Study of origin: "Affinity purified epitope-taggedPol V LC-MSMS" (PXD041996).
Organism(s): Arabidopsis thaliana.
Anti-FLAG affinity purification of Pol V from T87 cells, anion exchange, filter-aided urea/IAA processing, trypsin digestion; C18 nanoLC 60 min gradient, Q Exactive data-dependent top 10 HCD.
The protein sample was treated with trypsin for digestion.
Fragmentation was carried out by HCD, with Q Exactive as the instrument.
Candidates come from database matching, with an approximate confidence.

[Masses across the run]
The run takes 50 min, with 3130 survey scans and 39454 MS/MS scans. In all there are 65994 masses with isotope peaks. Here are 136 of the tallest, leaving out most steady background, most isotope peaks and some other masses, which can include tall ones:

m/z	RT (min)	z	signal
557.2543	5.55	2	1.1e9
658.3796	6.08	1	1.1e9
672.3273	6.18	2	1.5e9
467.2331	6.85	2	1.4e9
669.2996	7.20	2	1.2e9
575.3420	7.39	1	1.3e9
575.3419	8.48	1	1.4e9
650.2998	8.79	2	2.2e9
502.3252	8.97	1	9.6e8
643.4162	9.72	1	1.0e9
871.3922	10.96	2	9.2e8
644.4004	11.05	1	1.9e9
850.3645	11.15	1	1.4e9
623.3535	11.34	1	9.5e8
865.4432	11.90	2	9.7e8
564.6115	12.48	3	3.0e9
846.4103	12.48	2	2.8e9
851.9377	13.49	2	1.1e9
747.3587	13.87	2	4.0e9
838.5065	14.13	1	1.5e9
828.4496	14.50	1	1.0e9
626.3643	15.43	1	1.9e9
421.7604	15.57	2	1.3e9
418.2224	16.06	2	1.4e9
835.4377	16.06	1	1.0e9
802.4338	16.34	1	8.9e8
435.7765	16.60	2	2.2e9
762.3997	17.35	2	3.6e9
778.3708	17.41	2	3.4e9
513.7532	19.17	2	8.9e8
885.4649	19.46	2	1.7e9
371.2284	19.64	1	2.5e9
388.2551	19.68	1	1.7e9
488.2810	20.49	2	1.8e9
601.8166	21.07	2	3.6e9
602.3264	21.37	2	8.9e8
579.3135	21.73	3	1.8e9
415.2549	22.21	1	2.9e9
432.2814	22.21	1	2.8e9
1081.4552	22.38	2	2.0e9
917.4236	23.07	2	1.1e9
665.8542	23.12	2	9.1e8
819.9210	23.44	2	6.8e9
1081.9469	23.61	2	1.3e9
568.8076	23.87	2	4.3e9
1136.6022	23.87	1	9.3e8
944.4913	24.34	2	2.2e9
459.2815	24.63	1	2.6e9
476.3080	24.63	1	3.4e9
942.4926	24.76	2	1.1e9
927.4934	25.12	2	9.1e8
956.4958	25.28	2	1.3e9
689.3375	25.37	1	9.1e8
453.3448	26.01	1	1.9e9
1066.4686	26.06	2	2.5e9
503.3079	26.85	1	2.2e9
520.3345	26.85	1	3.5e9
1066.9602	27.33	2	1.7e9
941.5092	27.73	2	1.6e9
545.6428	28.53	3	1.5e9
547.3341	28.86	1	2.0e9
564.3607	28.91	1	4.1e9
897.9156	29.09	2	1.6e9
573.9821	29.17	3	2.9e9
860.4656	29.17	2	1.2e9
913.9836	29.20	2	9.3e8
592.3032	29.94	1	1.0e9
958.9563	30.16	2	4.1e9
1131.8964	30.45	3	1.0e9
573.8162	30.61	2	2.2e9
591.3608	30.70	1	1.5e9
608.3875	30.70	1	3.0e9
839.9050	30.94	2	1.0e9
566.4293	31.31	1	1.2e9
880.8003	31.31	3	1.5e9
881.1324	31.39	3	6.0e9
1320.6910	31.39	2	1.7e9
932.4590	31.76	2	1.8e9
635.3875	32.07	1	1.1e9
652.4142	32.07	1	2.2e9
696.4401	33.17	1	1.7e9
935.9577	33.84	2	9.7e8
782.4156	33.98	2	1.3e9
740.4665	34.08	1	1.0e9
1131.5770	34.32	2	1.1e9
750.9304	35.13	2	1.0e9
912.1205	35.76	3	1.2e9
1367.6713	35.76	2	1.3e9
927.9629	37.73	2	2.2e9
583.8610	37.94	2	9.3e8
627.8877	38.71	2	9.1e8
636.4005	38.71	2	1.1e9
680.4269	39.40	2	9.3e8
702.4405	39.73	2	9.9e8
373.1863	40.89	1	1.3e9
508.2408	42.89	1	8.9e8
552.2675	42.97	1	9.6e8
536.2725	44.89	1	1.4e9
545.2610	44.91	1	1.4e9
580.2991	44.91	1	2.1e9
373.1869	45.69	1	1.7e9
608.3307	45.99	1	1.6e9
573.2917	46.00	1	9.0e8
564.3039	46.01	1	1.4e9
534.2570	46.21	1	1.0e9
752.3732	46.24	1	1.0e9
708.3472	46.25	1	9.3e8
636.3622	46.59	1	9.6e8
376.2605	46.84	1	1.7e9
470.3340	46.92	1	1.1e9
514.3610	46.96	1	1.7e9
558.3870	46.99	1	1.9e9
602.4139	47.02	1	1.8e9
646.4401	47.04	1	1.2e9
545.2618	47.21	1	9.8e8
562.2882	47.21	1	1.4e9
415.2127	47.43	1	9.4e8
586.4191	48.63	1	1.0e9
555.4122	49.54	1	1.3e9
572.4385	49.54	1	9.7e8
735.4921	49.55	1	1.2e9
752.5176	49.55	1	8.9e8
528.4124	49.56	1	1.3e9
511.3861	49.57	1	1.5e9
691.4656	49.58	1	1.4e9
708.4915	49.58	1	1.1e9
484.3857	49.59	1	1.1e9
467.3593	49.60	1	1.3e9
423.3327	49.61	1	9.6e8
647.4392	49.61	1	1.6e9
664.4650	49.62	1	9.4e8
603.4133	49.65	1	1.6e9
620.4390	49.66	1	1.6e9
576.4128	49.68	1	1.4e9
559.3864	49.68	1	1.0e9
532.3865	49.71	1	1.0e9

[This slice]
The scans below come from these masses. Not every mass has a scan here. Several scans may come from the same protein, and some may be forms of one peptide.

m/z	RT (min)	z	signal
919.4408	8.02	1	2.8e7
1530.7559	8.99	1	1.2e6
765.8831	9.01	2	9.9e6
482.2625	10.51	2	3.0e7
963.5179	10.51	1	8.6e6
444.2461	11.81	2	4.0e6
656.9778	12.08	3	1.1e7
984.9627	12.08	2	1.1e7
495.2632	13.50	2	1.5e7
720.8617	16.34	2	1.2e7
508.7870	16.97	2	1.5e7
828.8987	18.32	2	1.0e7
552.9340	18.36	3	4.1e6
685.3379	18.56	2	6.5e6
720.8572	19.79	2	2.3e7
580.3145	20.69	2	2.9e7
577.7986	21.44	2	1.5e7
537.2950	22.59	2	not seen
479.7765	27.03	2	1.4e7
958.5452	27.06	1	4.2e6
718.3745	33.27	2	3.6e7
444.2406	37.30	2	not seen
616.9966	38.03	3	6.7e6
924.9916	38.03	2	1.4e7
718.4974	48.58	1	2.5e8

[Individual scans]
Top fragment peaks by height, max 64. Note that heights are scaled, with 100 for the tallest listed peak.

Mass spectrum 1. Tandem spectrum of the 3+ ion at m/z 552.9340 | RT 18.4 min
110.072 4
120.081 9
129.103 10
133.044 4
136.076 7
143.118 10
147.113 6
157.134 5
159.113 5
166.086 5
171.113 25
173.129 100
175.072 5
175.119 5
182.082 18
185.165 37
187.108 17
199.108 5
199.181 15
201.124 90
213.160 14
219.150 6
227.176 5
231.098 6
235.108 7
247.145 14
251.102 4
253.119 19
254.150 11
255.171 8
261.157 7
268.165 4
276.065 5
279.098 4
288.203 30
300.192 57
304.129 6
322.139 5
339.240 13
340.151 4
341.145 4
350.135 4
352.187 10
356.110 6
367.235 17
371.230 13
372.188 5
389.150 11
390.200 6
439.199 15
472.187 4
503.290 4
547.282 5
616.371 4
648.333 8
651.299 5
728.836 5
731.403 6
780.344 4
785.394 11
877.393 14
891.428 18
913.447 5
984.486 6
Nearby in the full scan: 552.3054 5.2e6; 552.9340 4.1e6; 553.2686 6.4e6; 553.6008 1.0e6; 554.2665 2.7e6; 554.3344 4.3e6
Identified fragments:
175.12 → y1 +R
288.20 → y2 +L
547.28 → y5 +SGD
648.33 → y6 +T
785.39 → y7 +H
913.45 → y8 +Q
984.49 → y9 +A
728.84 → y13²⁺
201.12 → b2 +SI
173.13 → a2
110.07 → imm. H
Best candidate: SIEEDVAQHTSGDLR
Posterior probability: 0.99

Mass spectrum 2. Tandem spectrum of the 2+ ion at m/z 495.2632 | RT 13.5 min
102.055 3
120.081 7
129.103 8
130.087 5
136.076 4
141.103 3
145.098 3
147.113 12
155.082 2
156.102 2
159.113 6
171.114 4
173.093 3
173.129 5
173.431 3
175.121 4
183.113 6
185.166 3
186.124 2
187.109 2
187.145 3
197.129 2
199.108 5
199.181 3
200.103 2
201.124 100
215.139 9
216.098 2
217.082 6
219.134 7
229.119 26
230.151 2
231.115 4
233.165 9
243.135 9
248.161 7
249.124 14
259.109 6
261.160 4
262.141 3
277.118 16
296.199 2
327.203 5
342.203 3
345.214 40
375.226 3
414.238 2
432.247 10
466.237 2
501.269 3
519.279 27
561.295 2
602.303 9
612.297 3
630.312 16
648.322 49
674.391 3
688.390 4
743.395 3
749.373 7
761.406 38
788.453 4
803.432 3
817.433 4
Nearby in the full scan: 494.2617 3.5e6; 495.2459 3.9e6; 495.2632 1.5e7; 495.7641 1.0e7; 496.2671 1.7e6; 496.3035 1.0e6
Identified fragments:
147.11 → y1 +K
262.14 → y2 +D
375.23 → y3 +L
688.39 → y6 +AEI
817.43 → y7 +E
173.09 → b2 +AT
129.10 → y1-H2O
130.09 → y1-NH3
155.08 → b2-H2O
145.10 → a2
102.06 → imm. E
Best candidate: ATEAEILDK
Posterior probability: 0.90

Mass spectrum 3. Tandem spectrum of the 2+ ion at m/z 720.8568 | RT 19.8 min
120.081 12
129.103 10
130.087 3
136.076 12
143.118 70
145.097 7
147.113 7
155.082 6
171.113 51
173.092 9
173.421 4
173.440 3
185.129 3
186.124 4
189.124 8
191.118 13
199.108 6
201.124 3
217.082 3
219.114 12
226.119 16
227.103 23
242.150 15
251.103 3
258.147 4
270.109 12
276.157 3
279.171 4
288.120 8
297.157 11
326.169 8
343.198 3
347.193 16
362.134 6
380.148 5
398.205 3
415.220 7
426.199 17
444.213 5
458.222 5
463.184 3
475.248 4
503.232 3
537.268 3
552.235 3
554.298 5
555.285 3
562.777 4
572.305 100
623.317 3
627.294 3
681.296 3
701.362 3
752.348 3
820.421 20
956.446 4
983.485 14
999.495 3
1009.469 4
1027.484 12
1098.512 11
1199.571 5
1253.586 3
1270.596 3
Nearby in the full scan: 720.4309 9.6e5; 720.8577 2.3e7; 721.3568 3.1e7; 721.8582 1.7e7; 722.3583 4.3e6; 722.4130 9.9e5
Identified fragments:
147.11 → y1 +K
276.16 → y2 +E
347.19 → y3 +A
475.25 → y4 +Q
572.31 → y5 +P
820.42 → y7 +TF
983.49 → y8 +Y
1098.51 → y9 +D
1199.57 → y10 +T
1270.60 → y11 +A
171.11 → b2 +AV
242.15 → b3 +A
343.20 → b4 +T
458.22 → b5 +D
129.10 → y1-H2O
130.09 → y1-NH3
258.15 → y2-H2O
554.30 → y5-H2O
701.36 → y6-H2O
627.29 → y11-NH3²⁺
143.12 → a2
145.10 → int AT-CO
155.08 → int AT-H2O
173.09 → int AT
217.08 → int TD
226.12 → int PQ
270.11 → int ATD-H2O
288.12 → int ATD
297.16 → int PQA
362.13 → int TDY-H2O
380.15 → int TDY
426.20 → int PQAE
120.08 → imm. F
136.08 → imm. Y
Best candidate: AVATDYTFPQAEK
Posterior probability: 0.99

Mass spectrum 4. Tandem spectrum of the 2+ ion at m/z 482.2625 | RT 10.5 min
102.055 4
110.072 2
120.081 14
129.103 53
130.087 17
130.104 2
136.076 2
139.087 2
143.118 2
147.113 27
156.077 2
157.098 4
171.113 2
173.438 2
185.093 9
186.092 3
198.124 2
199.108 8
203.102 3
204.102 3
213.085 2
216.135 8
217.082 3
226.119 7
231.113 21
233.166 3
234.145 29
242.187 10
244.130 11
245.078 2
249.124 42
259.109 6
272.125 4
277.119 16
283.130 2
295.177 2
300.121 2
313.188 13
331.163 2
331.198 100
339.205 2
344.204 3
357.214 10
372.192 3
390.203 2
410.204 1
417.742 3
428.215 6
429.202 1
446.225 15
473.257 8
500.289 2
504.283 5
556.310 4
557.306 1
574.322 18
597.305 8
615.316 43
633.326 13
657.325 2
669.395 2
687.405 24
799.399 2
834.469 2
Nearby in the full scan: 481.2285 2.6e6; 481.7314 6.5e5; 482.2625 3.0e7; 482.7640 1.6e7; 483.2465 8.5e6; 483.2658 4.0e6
Identified fragments:
147.11 → y1 +K
234.15 → y2 +S
331.20 → y3 +P
446.23 → y4 +D
574.32 → y5 +K
687.41 → y6 +L
344.20 → y6²⁺
834.47 → y7 +F
417.74 → y7²⁺
277.12 → b2 +EF
390.20 → b3 +L
633.33 → b5 +KD
129.10 → y1-H2O
130.09 → y1-NH3
216.14 → y2-H2O
313.19 → y3-H2O
428.22 → y4-H2O
429.20 → y4-NH3
556.31 → y5-H2O
669.40 → y6-H2O
259.11 → b2-H2O
372.19 → b3-H2O
500.29 → b4-H2O
615.32 → b5-H2O
799.40 → b7-H2O
102.06 → a1
249.12 → a2
473.26 → prec-H2O²⁺
157.10 → int PS-CO
185.09 → int PS
242.19 → int LK
244.13 → int KD
300.12 → int DPS
357.21 → int LKD
504.28 → int FLKD
120.08 → imm. F
130.10 → y1-H2O M+1
Best candidate: EFLKDPSK
Posterior probability: 0.99

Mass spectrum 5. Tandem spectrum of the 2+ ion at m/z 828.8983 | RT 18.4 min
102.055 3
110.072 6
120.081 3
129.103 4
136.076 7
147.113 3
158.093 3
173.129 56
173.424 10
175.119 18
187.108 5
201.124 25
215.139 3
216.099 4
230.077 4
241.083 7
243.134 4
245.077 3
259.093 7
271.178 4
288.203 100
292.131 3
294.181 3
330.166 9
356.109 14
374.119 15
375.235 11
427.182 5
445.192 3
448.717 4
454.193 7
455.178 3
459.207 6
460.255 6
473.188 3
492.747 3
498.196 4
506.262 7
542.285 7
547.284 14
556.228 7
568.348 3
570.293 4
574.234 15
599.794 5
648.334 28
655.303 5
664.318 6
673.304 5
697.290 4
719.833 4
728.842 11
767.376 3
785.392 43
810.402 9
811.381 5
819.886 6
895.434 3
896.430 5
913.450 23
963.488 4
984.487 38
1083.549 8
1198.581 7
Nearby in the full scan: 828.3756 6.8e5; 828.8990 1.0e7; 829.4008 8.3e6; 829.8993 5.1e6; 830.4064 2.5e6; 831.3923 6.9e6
Same neutral mass as scan 1, at another charge and at about the same time. The peaks in common include scan 1's y1, y2, y5, y6, y7, y8, y9 and y13²⁺.
Identified fragments:
175.12 → y1 +R
288.20 → y2 +L
460.26 → y4 +GD
547.28 → y5 +S
648.33 → y6 +T
785.39 → y7 +H
913.45 → y8 +Q
984.49 → y9 +A
492.75 → y9²⁺
1083.55 → y10 +V
542.29 → y10²⁺
1198.58 → y11 +D
599.79 → y11²⁺
664.32 → y12²⁺ +E
728.84 → y13²⁺ +E
201.12 → b2 +SI
330.17 → b3 +E
459.21 → b4 +E
574.23 → b5 +D
673.30 → b6 +V
158.09 → y1-NH3
271.18 → y2-NH3
767.38 → y7-H2O
895.43 → y8-H2O
896.43 → y8-NH3
448.72 → y8-NH3²⁺
719.83 → y13-H2O²⁺
556.23 → b5-H2O
173.13 → a2
819.89 → prec-H2O²⁺
215.14 → int IE-CO
241.08 → int EE-H2O
243.13 → int IE
245.08 → int ED
259.09 → int EE
356.11 → int EED-H2O
374.12 → int EED
473.19 → int EEDV
102.06 → imm. E
110.07 → imm. H
Best candidate: SIEEDVAQHTSGDLR
Posterior probability: 0.99

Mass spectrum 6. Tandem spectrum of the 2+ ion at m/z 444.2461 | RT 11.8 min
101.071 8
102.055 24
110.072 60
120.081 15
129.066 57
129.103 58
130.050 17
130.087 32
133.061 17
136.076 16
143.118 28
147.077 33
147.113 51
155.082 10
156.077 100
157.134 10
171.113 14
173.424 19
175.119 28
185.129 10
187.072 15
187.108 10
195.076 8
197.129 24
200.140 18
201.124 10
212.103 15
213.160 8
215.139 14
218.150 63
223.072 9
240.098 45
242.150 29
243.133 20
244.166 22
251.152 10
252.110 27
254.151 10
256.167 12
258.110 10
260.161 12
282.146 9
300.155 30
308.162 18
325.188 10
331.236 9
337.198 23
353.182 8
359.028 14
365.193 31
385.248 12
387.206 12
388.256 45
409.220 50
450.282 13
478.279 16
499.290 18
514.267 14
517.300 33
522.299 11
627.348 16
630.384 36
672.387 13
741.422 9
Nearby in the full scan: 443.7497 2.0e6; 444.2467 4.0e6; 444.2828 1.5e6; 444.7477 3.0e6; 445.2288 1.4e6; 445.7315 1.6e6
Identified fragments:
147.11 → y1 +K
218.15 → y2 +A
331.24 → y3 +I
388.26 → y4 +G
517.30 → y5 +E
630.38 → y6 +L
258.11 → b2 +EQ
129.10 → y1-H2O
130.09 → y1-NH3
200.14 → y2-H2O
201.12 → y2-NH3
499.29 → y5-H2O
741.42 → y7-NH3
240.10 → b2-H2O
353.18 → b3-H2O
102.06 → a1
242.15 → int GIA
282.15 → int LEG-H2O
300.16 → int LEG
101.07 → imm. Q
Best candidate: EQLEGIAK
Posterior probability: 0.98

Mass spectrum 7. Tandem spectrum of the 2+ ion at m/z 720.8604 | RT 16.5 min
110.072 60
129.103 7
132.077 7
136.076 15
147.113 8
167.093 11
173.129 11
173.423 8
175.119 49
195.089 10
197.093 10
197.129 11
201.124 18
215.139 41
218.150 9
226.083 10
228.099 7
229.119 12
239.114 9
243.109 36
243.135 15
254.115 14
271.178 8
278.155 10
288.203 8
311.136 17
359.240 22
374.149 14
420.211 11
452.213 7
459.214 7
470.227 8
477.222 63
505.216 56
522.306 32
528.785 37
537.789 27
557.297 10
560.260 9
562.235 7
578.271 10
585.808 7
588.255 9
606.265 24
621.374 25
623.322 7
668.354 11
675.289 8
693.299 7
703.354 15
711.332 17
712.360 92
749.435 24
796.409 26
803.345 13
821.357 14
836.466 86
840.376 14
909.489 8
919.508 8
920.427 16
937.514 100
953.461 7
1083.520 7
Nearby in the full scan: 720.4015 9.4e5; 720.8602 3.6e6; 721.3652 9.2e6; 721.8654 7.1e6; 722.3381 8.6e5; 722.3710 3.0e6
Identified fragments:
175.12 → y1 +R
668.35 → y5
796.41 → y7 +GA
909.49 → y8 +L
229.12 → b2 +LD
201.12 → a2
110.07 → imm. H
Best candidate: LDESSLGAHLNER
Posterior probability: 0.90

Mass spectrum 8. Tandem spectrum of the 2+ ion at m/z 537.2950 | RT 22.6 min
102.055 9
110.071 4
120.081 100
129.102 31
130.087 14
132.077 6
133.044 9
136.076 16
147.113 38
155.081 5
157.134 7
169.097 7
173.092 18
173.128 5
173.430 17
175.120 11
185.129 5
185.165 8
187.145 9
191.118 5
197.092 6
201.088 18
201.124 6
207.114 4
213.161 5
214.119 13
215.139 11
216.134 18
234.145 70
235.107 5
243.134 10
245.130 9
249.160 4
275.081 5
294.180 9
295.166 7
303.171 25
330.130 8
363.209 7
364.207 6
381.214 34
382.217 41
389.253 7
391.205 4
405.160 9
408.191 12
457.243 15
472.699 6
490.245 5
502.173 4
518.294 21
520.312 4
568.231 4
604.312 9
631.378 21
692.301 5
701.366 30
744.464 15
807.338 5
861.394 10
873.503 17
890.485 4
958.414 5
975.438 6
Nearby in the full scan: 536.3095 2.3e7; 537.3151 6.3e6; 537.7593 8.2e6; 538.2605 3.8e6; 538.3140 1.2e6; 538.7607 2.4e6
Identified fragments:
175.12 → y1 +R
389.25 → y3 +TL
518.29 → y4 +E
631.38 → y5 +I
744.46 → y6 +L
873.50 → y7 +E
201.09 → b2 +AE
330.13 → b3 +E
173.09 → a2
102.06 → imm. E
Best candidate: AEELIETLR
Posterior probability: 0.99

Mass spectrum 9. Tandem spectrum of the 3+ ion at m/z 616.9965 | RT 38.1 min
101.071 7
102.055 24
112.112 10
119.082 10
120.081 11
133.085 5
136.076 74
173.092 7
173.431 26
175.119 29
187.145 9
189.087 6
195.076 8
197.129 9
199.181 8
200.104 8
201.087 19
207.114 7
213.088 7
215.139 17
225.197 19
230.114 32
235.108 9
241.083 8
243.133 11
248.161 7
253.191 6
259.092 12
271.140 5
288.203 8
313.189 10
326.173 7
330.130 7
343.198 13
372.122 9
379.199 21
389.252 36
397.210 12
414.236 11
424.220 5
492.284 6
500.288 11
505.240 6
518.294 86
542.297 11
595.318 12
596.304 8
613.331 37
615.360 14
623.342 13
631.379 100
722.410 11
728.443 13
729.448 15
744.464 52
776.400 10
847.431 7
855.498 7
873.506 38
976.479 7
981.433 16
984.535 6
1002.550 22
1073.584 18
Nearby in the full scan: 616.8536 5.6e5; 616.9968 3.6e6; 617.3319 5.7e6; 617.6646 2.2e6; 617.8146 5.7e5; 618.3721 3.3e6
Against scan 8, this peptide measures about 775.39 Da heavier. Recurring here: scan 8's y1, y3, y4, y5, y6 and y7. Shifted by that mass: that scan's b2 to 976.48 (b9 here).
Identified fragments:
175.12 → y1 +R
288.20 → y2 +L
389.25 → y3 +T
518.29 → y4 +E
631.38 → y5 +I
744.46 → y6 +L
873.51 → y7 +E
1002.55 → y8 +E
1073.58 → y9 +A
230.11 → b2 +TQ
343.20 → b3 +L
414.24 → b4 +A
542.30 → b5 +Q
613.33 → b6 +A
776.40 → b7 +Y
847.43 → b8 +A
976.48 → b9 +E
500.29 → y4-H2O
855.50 → y7-H2O
984.54 → y8-H2O
213.09 → b2-NH3
326.17 → b3-NH3
397.21 → b4-NH3
595.32 → b6-H2O
596.30 → b6-NH3
173.09 → int AE-CO
187.15 → int TL-CO
197.13 → int TL-H2O
200.10 → int AQ
201.09 → int AE
207.11 → int AY-CO
215.14 → int TL
235.11 → int AY
241.08 → int EE-H2O
243.13 → int EL
259.09 → int EE
271.14 → int AQA
313.19 → int QLA
330.13 → int AEE
101.07 → imm. Q
102.06 → imm. E
136.08 → imm. Y
Best candidate: TQLAQAYAEELIETLR
Posterior probability: 0.99

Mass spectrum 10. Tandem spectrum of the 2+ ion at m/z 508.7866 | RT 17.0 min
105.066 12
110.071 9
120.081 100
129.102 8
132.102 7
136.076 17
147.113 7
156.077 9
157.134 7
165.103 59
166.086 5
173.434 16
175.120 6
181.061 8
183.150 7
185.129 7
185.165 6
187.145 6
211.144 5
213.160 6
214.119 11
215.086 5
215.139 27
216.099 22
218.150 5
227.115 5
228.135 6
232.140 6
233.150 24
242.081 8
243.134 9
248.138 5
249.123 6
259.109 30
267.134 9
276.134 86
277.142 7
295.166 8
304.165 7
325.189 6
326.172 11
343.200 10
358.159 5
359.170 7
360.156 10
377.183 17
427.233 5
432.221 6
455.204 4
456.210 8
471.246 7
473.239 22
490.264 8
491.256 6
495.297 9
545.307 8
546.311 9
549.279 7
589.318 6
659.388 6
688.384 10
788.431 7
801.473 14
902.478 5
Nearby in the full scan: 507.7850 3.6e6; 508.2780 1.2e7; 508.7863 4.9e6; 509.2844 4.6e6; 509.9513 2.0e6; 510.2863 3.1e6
Identified fragments:
147.11 → y1 +K
218.15 → y2 +A
589.32 → y5 +EEI
295.17 → y5²⁺
688.38 → y6 +V
801.47 → y7 +L
216.10 → b2 +SQ
129.10 → y1-H2O
Best candidate: SQLVEEIAK
Posterior probability: 0.90

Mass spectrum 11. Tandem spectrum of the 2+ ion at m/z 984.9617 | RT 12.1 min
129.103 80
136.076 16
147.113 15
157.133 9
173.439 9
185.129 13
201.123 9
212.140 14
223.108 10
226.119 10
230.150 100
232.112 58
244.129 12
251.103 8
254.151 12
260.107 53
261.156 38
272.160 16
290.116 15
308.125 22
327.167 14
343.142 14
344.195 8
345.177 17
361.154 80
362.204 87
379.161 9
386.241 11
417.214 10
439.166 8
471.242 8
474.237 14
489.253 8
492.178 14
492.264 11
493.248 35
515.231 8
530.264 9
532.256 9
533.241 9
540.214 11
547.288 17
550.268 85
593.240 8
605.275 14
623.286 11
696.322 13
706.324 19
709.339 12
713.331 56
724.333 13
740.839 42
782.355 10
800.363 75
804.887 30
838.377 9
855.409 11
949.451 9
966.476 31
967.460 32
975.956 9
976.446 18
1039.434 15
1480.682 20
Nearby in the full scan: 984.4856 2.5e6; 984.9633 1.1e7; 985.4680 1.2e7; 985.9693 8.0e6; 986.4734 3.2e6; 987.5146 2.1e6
Identified fragments:
709.34 → y6
838.38 → y7 +E
1039.43 → y10 +GGS
1480.68 → y15
740.84 → y15²⁺
804.89 → y16²⁺ +K
855.41 → y17²⁺ +T
260.11 → b2 +C(cam)V
361.15 → b3 +T
489.25 → b4 +K
605.28 → y5-NH3
343.14 → b3-H2O
471.24 → b4-H2O
713.33 → b7-NH3
800.36 → b8-NH3
232.11 → a2
975.96 → prec-H2O²⁺
976.45 → prec-NH3²⁺
345.18 → int GSSL
Best candidate: C(cam)VTKPGSSLGGSESSC(cam)ISR
Posterior probability: 0.90

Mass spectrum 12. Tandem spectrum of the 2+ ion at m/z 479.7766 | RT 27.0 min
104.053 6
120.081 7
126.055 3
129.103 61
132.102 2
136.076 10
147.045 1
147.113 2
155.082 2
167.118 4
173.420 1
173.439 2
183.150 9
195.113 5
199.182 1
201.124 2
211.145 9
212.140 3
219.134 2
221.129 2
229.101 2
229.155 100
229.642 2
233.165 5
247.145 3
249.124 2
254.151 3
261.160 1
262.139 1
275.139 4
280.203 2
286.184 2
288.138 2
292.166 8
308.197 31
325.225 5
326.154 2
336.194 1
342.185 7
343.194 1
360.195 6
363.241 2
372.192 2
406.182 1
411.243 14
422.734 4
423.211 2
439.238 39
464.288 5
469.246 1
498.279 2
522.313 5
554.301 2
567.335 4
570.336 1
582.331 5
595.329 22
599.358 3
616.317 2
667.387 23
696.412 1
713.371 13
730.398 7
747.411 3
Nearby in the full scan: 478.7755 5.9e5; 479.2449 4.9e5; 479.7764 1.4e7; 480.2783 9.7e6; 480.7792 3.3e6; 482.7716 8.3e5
Identified fragments:
132.10 → y1 +I
229.16 → y2 +P
360.20 → y3 +M
570.34 → y5 +PI
667.39 → y6 +P
292.17 → b2 +YK
599.36 → b5 +PPI
730.40 → b6 +M
211.15 → y2-H2O
342.19 → y3-H2O
275.14 → b2-NH3
372.19 → b3-NH3
469.25 → b4-NH3
582.33 → b5-NH3
713.37 → b6-NH3
308.20 → int PPI
439.24 → int PPIM
104.05 → imm. M
136.08 → imm. Y
Best candidate: YKPPIMPI
Posterior probability: 0.98

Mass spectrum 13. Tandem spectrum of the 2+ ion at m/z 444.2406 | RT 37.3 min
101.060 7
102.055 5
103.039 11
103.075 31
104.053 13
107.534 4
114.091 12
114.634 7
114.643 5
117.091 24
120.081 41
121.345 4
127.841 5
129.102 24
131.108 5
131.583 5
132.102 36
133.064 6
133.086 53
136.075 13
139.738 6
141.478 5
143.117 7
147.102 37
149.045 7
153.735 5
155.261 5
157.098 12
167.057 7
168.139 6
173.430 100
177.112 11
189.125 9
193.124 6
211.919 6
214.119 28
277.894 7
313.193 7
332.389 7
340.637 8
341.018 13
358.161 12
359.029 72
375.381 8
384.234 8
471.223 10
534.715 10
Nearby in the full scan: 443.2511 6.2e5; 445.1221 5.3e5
Identified fragments: -
Best candidate: unassigned

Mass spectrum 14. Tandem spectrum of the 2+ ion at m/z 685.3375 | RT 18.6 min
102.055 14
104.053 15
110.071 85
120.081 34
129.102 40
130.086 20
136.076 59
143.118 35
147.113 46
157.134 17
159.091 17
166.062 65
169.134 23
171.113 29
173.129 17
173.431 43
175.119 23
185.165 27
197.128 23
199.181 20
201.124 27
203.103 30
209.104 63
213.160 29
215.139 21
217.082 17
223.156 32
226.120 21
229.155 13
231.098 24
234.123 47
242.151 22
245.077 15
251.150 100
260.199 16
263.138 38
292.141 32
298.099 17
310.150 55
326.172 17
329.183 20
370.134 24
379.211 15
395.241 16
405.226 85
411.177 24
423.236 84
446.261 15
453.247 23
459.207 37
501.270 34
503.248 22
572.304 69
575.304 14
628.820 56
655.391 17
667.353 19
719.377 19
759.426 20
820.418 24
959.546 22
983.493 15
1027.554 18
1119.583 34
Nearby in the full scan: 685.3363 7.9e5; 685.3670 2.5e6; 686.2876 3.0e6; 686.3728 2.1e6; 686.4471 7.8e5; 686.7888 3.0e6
Compared with scan 3, the neutral mass is about 71.04 Da lighter. The peaks in common include that scan's y1, y5, y7 and y8. Shifted by that mass: scan 3's b3 to 171.11 (b2 here).
Identified fragments:
147.11 → y1 +K
572.30 → y5
719.38 → y6 +F
820.42 → y7 +T
983.49 → y8 +Y
171.11 → b2 +VA
129.10 → y1-H2O
130.09 → y1-NH3
329.18 → y3-H2O
143.12 → a2
102.06 → imm. E
120.08 → imm. F
136.08 → imm. Y
Best candidate: VATDYTFPQAEK
Posterior probability: 0.95

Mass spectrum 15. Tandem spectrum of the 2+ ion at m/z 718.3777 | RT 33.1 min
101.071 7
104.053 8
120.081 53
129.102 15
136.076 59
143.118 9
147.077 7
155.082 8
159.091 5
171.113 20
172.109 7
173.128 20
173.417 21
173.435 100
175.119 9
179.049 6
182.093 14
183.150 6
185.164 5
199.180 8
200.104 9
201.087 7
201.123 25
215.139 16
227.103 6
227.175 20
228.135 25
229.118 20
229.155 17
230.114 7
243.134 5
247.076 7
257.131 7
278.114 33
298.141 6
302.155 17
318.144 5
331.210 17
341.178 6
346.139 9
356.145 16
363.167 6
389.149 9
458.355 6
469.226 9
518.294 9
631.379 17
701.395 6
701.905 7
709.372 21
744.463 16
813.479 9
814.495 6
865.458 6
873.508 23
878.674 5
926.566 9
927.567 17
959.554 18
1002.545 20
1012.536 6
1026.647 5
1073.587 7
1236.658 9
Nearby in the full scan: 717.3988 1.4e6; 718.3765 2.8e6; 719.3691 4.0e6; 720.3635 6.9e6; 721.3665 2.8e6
Relative to scan 8, this peptide measures about 362.17 Da heavier. The peaks in common include that scan's y1, y4, y5, y6 and y7.
Identified fragments:
175.12 → y1 +R
518.29 → y4 +ETL
631.38 → y5 +I
744.46 → y6 +L
873.51 → y7 +E
1002.55 → y8 +E
1073.59 → y9 +A
1236.66 → y10 +Y
200.10 → b2 +QA
363.17 → b3 +Y
182.09 → b2-H2O
346.14 → b3-NH3
101.07 → a1
172.11 → a2
709.37 → prec-H2O²⁺
136.08 → imm. Y
Best candidate: QAYAEELIETLR
Posterior probability: 0.99

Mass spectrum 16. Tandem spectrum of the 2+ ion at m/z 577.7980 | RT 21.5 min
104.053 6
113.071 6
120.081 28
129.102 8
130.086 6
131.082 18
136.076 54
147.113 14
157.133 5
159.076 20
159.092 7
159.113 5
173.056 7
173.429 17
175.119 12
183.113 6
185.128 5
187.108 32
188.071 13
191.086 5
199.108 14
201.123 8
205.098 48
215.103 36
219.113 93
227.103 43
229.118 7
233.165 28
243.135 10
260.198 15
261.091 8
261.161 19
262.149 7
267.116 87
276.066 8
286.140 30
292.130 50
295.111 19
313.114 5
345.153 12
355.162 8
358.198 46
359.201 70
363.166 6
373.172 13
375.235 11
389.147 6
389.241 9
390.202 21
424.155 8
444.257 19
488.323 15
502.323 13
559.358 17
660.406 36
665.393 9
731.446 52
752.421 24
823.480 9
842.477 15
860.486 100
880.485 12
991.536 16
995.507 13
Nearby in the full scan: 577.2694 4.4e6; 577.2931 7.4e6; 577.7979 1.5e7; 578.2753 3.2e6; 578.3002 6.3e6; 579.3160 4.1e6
Identified fragments:
175.12 → y1 +R
262.15 → y2 +S
375.24 → y3 +I
488.32 → y4 +I
559.36 → y5 +A
660.41 → y6 +T
731.45 → y7 +A
860.49 → y8 +E
991.54 → y9 +M
295.11 → b2 +YM
424.16 → b3 +E
842.48 → y8-H2O
267.12 → a2
373.17 → int EATA
104.05 → imm. M
136.08 → imm. Y
Best candidate: YMEATAIISR
Posterior probability: 0.99

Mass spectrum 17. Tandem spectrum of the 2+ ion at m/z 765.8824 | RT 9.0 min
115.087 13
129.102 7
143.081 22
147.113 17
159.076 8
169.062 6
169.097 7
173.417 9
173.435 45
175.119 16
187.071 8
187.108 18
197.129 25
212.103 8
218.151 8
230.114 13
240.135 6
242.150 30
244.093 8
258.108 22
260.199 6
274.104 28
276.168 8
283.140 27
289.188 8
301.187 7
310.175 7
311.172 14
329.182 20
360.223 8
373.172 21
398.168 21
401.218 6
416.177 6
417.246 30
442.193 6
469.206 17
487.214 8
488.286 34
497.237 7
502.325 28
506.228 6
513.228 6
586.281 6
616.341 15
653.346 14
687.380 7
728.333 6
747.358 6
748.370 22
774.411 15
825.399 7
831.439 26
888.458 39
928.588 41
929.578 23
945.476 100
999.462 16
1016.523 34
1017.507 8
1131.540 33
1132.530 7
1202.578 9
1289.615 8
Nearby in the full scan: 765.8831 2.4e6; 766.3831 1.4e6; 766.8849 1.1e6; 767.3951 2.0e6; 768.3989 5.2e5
Identified fragments:
147.11 → y1 +K
218.15 → y2 +A
289.19 → y3 +A
360.22 → y4 +A
417.25 → y5 +G
488.29 → y6 +A
616.34 → y7 +Q
687.38 → y8 +A
774.41 → y9 +S
831.44 → y10 +G
888.46 → y11 +G
945.48 → y12 +G
1016.52 → y13 +A
1131.54 → y14 +D
1202.58 → y15 +A
1289.62 → y16 +S
143.08 → b2 +AA
242.15 → b3 +V
329.18 → b4 +S
586.28 → b7 +ADA
129.10 → y1-H2O
311.17 → b4-H2O
497.24 → b6-H2O
115.09 → a2
301.19 → a4
159.08 → int SA
169.10 → int VS-H2O
187.07 → int AD
187.11 → int VS
244.09 → int DAG
258.11 → int ADA
274.10 → int SAD
373.17 → int VSAD
Best candidate: AAVSADAGGGSAQAGAAAK
Posterior probability: 0.99

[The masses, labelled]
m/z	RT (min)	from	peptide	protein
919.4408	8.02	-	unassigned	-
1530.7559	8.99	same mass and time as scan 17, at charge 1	AAVSADAGGGSAQAGAAAK	RPP0C
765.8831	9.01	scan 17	AAVSADAGGGSAQAGAAAK	RPP0C
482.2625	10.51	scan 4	EFLKDPSK	RPP0C
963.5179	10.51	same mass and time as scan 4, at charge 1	EFLKDPSK	RPP0C
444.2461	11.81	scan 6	EQLEGIAK	COG4
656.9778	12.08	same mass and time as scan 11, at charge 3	C(cam)VTKPGSSLGGSESSC(cam)ISR	TIM13
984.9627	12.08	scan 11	C(cam)VTKPGSSLGGSESSC(cam)ISR	TIM13
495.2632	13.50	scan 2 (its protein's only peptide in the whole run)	ATEAEILDK	NAD(P)-binding Rossmann-fold superfamily protein (Q949S7) (rests on one peptide)
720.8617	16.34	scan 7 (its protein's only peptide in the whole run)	LDESSLGAHLNER	hypothetical protein (A0A7G2FJE9) (rests on one peptide)
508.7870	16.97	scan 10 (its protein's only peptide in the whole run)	SQLVEEIAK	MSL6 (rests on one peptide)
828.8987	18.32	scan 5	SIEEDVAQHTSGDLR	ANN2
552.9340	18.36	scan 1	SIEEDVAQHTSGDLR	ANN2
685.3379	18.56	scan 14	VATDYTFPQAEK	RPP0C
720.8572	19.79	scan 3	AVATDYTFPQAEK	RPP0C
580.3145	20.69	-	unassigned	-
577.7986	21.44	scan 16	YMEATAIISR	TIM13
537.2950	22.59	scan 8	AEELIETLR	TIM13
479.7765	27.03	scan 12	YKPPIMPI	MPK6
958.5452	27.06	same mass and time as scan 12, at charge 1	YKPPIMPI	MPK6
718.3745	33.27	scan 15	QAYAEELIETLR	TIM13
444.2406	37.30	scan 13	unassigned	-
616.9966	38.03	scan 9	TQLAQAYAEELIETLR	TIM13
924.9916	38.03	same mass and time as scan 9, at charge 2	TQLAQAYAEELIETLR	TIM13
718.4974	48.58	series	probably an ethoxylated polymer, one of a series with steps of C2H4O	-

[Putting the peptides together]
- Scans 3, 4, 14 and 17: 4 peptides of Large ribosomal subunit protein uL10x (RPP0C, P57691). These scans cover residues 254-266, 269-276 and 282-300 of its 323 residues.
- Scans 8, 9, 11, 15 and 16: 5 peptides of Mitochondrial import inner membrane translocase subunit TIM13 (TIM13, Q9XH48). These scans cover residues 27-42, 49-67 and 72-81 of its 87 residues.